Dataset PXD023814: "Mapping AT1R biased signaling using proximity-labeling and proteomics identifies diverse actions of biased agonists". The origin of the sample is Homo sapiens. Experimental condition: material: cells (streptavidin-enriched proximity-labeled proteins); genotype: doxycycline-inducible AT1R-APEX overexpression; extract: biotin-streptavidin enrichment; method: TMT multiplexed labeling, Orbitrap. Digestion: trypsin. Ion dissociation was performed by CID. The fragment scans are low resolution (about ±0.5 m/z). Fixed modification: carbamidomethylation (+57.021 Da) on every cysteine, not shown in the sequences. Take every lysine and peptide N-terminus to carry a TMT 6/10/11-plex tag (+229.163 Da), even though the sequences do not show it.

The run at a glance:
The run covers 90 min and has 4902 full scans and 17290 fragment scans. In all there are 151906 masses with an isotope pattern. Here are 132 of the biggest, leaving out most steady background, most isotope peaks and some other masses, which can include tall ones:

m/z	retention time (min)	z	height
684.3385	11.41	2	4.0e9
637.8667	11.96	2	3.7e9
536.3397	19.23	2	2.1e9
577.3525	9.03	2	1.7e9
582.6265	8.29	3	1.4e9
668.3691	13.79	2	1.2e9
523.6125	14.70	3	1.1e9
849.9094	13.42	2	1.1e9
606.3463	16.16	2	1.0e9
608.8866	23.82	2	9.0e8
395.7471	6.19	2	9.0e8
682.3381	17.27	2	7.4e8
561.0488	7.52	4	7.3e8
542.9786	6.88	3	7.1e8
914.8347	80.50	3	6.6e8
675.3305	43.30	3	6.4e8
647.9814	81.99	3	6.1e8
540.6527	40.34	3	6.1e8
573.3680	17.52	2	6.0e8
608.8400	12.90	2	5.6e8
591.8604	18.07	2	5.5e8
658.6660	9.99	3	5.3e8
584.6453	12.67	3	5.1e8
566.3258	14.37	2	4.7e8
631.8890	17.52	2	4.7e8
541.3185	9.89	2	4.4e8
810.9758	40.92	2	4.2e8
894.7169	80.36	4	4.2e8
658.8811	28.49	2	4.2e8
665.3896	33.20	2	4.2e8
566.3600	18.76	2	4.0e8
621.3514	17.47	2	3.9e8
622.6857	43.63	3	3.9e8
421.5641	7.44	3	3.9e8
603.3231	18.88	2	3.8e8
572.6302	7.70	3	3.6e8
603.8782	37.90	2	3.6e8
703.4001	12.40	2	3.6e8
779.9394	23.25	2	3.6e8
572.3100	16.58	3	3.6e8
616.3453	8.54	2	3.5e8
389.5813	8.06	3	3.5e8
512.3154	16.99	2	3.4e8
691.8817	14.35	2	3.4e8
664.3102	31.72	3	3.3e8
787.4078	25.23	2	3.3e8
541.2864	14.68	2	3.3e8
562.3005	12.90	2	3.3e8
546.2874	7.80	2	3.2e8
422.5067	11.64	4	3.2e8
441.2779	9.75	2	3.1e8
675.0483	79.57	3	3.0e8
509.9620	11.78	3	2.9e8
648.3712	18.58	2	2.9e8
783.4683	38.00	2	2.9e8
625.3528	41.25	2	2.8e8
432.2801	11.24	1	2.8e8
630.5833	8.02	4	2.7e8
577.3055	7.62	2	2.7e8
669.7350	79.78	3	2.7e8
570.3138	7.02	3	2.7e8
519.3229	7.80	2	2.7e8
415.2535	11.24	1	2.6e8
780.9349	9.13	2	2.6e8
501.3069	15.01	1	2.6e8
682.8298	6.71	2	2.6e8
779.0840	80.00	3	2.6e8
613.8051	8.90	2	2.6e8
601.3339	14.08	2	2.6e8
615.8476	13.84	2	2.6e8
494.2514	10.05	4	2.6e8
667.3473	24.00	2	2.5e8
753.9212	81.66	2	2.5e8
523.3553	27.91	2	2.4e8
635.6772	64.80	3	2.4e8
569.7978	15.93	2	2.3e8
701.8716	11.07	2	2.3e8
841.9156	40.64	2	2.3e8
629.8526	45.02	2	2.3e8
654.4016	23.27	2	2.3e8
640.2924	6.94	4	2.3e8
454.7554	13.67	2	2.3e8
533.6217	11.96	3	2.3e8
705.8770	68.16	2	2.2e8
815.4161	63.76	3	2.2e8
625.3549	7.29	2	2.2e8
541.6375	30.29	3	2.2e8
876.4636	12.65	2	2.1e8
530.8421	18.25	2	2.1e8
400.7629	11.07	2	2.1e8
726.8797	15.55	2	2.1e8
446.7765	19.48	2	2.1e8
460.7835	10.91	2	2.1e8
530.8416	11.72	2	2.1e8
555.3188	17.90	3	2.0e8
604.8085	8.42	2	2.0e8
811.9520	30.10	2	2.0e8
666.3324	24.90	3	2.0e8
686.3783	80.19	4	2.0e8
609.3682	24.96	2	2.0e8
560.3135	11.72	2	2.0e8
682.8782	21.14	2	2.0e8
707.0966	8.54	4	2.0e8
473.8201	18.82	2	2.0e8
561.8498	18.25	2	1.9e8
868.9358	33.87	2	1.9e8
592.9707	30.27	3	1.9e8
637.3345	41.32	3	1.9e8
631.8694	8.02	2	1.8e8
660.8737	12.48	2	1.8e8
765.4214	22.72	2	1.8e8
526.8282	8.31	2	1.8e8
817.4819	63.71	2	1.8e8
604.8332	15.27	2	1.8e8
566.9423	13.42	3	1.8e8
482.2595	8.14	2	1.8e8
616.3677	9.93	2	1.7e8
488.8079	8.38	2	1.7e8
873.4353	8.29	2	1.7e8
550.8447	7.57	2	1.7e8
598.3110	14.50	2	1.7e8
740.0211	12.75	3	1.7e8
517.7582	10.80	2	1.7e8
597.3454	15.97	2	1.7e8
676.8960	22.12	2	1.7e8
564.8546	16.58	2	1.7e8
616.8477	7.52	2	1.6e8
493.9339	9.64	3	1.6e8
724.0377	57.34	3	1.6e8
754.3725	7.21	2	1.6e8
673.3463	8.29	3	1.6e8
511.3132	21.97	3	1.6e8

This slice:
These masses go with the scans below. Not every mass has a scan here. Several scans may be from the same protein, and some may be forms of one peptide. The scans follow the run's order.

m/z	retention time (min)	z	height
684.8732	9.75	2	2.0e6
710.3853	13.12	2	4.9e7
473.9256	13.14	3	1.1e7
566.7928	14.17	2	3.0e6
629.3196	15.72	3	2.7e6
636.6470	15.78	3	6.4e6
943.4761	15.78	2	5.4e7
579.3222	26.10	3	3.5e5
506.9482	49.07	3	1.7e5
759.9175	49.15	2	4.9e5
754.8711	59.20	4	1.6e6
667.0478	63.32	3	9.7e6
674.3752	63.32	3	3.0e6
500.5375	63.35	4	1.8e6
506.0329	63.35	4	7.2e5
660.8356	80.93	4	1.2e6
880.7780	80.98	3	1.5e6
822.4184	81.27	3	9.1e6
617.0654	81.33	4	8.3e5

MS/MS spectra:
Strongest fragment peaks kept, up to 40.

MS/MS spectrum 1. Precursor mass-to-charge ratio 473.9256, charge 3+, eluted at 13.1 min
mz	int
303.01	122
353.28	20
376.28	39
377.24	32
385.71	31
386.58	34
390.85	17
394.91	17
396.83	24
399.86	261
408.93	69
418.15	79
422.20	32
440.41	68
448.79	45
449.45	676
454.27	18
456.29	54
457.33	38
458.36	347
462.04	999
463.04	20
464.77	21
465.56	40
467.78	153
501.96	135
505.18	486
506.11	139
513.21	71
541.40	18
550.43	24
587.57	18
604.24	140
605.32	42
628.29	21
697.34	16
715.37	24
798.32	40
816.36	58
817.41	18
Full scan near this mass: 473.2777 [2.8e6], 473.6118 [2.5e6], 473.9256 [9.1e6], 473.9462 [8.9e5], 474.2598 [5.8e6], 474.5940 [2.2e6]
Rank 1: GIIDSTVSDQR [firm]
Protein: Plasma membrane calcium-transporting ATPase 1 (ATP2B1, P20020)
Explained peaks:
303.01 → y2
396.83 → y7^2
399.86 → b6-H2O^2
418.15 → y3
449.45 → b7-H2O^2
458.36 → b7^2
467.78 → precursor-H2O^3
505.18 → y4
506.11 → y4 isotope
513.21 → b3
604.24 → y5
605.32 → y5 isotope
628.29 → b4
715.37 → b5
798.32 → b6-H2O
816.36 → b6
817.41 → b6 isotope

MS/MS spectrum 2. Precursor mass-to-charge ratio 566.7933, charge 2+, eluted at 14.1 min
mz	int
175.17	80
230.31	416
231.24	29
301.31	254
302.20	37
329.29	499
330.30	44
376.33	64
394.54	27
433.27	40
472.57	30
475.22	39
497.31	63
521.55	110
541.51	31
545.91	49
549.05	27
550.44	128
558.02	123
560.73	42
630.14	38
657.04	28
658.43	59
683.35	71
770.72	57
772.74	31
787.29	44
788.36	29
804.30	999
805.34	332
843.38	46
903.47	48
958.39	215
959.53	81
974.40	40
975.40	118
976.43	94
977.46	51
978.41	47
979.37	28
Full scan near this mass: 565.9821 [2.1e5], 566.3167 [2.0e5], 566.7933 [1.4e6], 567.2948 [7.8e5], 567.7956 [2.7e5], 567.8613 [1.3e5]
Rank 1: VPAWCDR [good]
Protein: Inositol polyphosphate 5-phosphatase OCRL (OCRL, Q01968)
Explained peaks:
175.17 → y1
301.31 → a1
329.29 → b1
497.31 → b3
558.02 → precursor-H2O^2
683.35 → b4
787.29 → y6-NH3
788.36 → y6-NH3 isotope
804.30 → y6
805.34 → y6 isotope
843.38 → b5
958.39 → b6
959.53 → b6 isotope

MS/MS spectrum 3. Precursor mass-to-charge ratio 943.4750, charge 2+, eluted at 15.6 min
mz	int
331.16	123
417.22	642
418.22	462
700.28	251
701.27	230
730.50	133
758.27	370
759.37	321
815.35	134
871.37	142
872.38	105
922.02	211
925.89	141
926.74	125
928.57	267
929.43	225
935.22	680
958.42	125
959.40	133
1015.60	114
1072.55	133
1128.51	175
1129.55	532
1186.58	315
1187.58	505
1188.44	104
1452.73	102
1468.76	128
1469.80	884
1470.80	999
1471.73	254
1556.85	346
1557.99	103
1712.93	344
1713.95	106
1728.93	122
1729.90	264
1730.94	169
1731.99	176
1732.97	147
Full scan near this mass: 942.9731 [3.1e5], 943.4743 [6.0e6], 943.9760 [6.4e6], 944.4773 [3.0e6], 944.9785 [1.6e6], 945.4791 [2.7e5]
Rank 1: TSPNEGLSGNPADLER [firm]
Protein: Plasma membrane calcium-transporting ATPase 1 (ATP2B1, P20020)
Explained peaks:
331.16 → b1
417.22 → y3
700.28 → y6
730.50 → a5
758.27 → b5
815.35 → b6
871.37 → y8
928.57 → b7
958.42 → y9
1015.60 → b8
1072.55 → b9
1128.51 → y11
1186.58 → b10
1452.73 → b13-NH3
1468.76 → y14
1469.80 → b13
1470.80 → b13 isotope

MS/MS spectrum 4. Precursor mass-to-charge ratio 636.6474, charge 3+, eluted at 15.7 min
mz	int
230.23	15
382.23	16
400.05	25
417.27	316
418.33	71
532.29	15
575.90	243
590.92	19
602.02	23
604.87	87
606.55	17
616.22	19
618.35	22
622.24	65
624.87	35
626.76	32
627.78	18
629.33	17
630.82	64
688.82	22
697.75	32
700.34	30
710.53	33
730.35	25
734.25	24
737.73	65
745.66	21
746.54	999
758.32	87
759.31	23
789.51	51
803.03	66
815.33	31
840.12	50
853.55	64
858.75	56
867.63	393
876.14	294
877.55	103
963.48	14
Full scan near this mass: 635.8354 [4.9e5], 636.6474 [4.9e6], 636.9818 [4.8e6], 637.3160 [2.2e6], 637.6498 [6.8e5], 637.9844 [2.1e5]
Rank 1: unknown

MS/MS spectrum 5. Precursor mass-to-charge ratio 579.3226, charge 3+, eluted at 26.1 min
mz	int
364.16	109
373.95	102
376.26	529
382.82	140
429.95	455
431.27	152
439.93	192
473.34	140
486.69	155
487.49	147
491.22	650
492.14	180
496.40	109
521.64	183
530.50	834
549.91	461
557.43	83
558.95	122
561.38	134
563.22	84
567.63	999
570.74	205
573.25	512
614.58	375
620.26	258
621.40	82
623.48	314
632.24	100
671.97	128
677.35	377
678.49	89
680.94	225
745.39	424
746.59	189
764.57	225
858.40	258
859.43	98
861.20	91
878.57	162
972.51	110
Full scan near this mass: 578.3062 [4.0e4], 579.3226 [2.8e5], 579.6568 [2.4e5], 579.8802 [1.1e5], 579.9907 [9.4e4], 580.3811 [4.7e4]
Rank 1: DSVTILNSGEDK [firm]
Protein: Inositol polyphosphate 5-phosphatase OCRL (OCRL, Q01968)
Explained peaks:
376.26 → y1
382.82 → y5^2
429.95 → b6^2
439.93 → y6^2
473.34 → y2-H2O
486.69 → b7^2
491.22 → y2
492.14 → y2 isotope
496.40 → y7^2
530.50 → b8^2
549.91 → b9-H2O^2
558.95 → b9^2
573.25 → precursor-H2O^3
614.58 → b10-H2O^2
620.26 → y3
621.40 → y3 isotope
623.48 → b10^2
632.24 → b4
671.97 → b11-H2O^2
677.35 → y4
678.49 → y4 isotope
680.94 → b11^2
745.39 → b5
764.57 → y5
858.40 → b6
859.43 → b6 isotope
878.57 → y6
972.51 → b7

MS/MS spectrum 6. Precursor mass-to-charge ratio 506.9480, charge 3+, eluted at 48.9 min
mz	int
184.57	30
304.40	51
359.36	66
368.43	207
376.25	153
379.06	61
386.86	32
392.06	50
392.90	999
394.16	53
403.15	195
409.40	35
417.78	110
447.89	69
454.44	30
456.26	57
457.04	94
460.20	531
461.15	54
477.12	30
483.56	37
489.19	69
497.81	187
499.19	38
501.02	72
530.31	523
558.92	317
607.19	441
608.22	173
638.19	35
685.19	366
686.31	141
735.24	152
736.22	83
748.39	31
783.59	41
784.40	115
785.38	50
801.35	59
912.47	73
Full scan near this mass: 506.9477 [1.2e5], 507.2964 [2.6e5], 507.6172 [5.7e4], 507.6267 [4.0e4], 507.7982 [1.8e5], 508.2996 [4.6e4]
Rank 1: VAVADVQFGPMR [firm]
Protein: High affinity cAMP-specific and IBMX-insensitive 3',5'-cyclic phosphodiesterase 8A (PDE8A, O60658)
Explained peaks:
368.43 → y6^2
392.90 → b6^2
403.15 → y3
417.78 → y7^2
447.89 → b7-H2O^2
457.04 → b7^2
460.20 → y4
461.15 → y4 isotope
499.19 → b3
530.31 → b8^2
558.92 → b9^2
607.19 → y5
608.22 → y5 isotope
685.19 → b5
686.31 → b5 isotope
735.24 → y6
736.22 → y6 isotope
784.40 → b6
785.38 → b6 isotope
912.47 → b7

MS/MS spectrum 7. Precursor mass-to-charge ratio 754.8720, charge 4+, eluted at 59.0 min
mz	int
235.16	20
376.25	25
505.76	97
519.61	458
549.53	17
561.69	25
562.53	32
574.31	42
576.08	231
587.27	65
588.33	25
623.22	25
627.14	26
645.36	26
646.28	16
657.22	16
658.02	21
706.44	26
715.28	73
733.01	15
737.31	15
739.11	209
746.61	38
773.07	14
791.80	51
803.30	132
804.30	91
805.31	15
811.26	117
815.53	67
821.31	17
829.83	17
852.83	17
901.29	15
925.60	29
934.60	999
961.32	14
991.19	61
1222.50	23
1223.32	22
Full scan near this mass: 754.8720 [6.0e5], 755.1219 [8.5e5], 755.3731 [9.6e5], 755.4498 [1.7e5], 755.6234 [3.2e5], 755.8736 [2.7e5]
Rank 1: IEDSEPHIPLIDDTDAEDDAPTK with a sodium ion in place of a proton (+21.982 Da) (unlocalised) [good]
Protein: Plasma membrane calcium-transporting ATPase 1 (ATP2B1, P20020)
Explained peaks:
376.25 → y1
519.61 → b7^2
574.31 → y3
576.08 → b8^2
587.27 → b3
588.33 → b3 isotope
645.36 → y4
715.28 → y11^2
739.11 → y18^3
803.30 → b5
1222.50 → b20^2

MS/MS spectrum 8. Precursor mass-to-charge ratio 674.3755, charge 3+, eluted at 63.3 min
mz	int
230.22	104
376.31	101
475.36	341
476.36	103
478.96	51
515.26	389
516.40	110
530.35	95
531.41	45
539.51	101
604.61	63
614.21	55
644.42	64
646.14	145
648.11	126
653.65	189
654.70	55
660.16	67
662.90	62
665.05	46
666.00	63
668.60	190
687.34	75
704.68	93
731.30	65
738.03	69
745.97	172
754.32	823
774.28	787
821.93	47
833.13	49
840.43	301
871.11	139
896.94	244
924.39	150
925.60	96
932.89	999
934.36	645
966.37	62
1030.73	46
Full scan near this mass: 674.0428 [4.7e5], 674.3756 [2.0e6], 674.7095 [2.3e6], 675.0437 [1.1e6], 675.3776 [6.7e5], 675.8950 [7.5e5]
Rank 1: LGDVISIQPCPDVK, carrying a sodium ion in place of a proton (+21.982 Da) at an undetermined site [good]
Protein: Transitional endoplasmic reticulum ATPase (VCP, P55072)
Explained peaks:
376.31 → y1
475.36 → y2
476.36 → y2 isotope
515.26 → b3
516.40 → b3 isotope
604.61 → y8^2
614.21 → b4
648.11 → y9^2 or b10-H2O^2
668.60 → precursor-H2O^3
704.68 → y10^2
754.32 → y11^2
774.28 → b12^2
840.43 → y13^2
966.37 → y6

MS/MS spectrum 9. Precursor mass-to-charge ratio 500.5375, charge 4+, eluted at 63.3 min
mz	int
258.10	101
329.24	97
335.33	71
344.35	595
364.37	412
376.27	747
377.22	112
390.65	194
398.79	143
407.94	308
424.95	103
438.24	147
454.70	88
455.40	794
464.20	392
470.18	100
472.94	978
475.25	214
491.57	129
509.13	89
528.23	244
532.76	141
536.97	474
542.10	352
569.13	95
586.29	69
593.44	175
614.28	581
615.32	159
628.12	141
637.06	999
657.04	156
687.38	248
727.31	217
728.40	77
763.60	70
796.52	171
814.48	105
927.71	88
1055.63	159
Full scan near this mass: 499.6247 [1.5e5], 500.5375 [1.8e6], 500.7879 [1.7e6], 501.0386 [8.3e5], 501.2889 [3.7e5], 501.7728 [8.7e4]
Against scan 8, the neutral mass is about 21.98 Da lighter. Shared peaks include that scan's b4, y1 and y2. Shifted by that mass, divided by the ion's charge: that scan's y8^2 to 593.44.
Rank 1: LGDVISIQPCPDVK [firm]
Protein: Transitional endoplasmic reticulum ATPase (VCP, P55072)
Explained peaks:
258.10 → b3^2
335.33 → y4-H2O^2
344.35 → y4^2
364.37 → b5^2
376.27 → y1
377.22 → y1 isotope
407.94 → b6^2
455.40 → b7-H2O^2
464.20 → b7^2
472.94 → y6^2
475.25 → y2
536.97 → y7^2
586.29 → a4
593.44 → y8^2
614.28 → b4
615.32 → b4 isotope
637.06 → y9^2
657.04 → b10^2
687.38 → y4
727.31 → b5
728.40 → b5 isotope
814.48 → b6
1055.63 → b8

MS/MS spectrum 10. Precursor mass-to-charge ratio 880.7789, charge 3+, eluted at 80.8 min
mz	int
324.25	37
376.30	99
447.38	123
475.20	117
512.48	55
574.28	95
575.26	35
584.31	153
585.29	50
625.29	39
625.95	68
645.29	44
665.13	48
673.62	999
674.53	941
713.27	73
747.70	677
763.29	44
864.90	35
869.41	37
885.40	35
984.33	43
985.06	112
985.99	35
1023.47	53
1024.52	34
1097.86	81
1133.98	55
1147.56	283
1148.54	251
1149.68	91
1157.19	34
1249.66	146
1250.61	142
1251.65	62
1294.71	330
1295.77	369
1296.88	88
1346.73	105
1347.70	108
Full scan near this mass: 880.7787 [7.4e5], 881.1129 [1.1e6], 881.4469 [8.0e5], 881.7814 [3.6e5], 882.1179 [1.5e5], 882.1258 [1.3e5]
Rank 1: VMNVPDFDFPPEFYEHAK [firm]
Protein: Guanine nucleotide-binding protein G(s) subunit alpha isoforms short (GNAS, P63092)
Explained peaks:
376.30 → y1
447.38 → y2
512.48 → y6^2
574.28 → b3
575.26 → b3 isotope
584.31 → y3
585.29 → y3 isotope
625.29 → y8^2
673.62 → b4 or y9^2
713.27 → y4
747.70 → y10^2
869.41 → y12-H2O^2
885.40 → b6
984.33 → y14^2
1023.47 → y6
1024.52 → y6 isotope
1097.86 → b16^2
1147.56 → b8
1148.54 → b8 isotope
1249.66 → y8
1250.61 → y8 isotope
1294.71 → b9
1346.73 → y9
1347.70 → y9 isotope

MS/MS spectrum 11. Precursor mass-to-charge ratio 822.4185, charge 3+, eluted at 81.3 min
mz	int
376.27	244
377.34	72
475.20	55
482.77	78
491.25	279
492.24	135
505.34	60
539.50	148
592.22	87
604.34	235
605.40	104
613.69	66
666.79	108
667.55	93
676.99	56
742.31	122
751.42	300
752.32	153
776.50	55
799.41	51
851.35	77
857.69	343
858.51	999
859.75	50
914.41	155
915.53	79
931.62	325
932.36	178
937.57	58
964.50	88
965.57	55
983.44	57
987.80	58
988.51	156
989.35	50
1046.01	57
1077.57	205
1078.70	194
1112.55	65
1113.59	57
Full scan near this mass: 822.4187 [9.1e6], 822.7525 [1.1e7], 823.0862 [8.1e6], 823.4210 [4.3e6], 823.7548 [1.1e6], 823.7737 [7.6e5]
Rank 1: SNEYQLIDCAQYFLDK [firm]
Protein: Guanine nucleotide-binding protein G(s) subunit alpha isoforms short (GNAS, P63092)
Explained peaks:
376.27 → y1
377.34 → y1 isotope
491.25 → y2
539.50 → b7^2
604.34 → y3
605.40 → y3 isotope
676.99 → b9^2
742.31 → y10-H2O^2
751.42 → y4
752.32 → y4 isotope
776.50 → b11^2
851.35 → b5
857.69 → b12^2
914.41 → y5
915.53 → y5 isotope
931.62 → b13^2
964.50 → b6
965.57 → b6 isotope
1077.57 → b7

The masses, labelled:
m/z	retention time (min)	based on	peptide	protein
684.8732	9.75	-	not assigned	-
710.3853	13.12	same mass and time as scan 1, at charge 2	GIIDSTVSDQR	ATP2B1
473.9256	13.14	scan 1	GIIDSTVSDQR	ATP2B1
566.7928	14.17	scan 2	VPAWCDR	OCRL
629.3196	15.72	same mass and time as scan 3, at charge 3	TSPNEGLSGNPADLER	ATP2B1
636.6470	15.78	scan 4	not assigned	-
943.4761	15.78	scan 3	TSPNEGLSGNPADLER	ATP2B1
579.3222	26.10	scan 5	DSVTILNSGEDK	OCRL
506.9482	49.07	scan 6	VAVADVQFGPMR	PDE8A
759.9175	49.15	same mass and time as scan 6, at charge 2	VAVADVQFGPMR	PDE8A
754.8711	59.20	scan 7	IEDSEPHIPLIDDTDAEDDAPTK plus a sodium ion in place of a proton (+21.982 Da), site not determined	ATP2B1
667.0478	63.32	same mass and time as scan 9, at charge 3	LGDVISIQPCPDVK	VCP
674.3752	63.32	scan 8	LGDVISIQPCPDVK and a sodium ion in place of a proton (+21.982 Da), position not fixed by the fragments	VCP
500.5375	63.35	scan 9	LGDVISIQPCPDVK	VCP
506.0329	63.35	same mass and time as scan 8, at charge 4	LGDVISIQPCPDVK with a sodium ion in place of a proton (+21.982 Da); the site is not settled	VCP
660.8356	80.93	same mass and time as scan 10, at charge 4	VMNVPDFDFPPEFYEHAK	GNAS
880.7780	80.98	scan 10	VMNVPDFDFPPEFYEHAK	GNAS
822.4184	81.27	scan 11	SNEYQLIDCAQYFLDK	GNAS
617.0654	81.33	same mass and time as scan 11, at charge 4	SNEYQLIDCAQYFLDK	GNAS

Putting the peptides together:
- Scans 1, 3 and 7: 3 peptides of Plasma membrane calcium-transporting ATPase 1 (ATP2B1, P20020). These scans cover residues 65-80, 779-789 and 1152-1174 of its 1220 residues.
- Scans 2 and 5: 2 peptides of Inositol polyphosphate 5-phosphatase OCRL (OCRL, Q01968). These scans cover residues 494-500 and 641-652 of its 901 residues.
- Scans 10 and 11: 2 peptides of Guanine nucleotide-binding protein G(s) subunit alpha isoforms short (GNAS, P63092). These scans cover residues 134-151 and 166-181 of its 394 residues.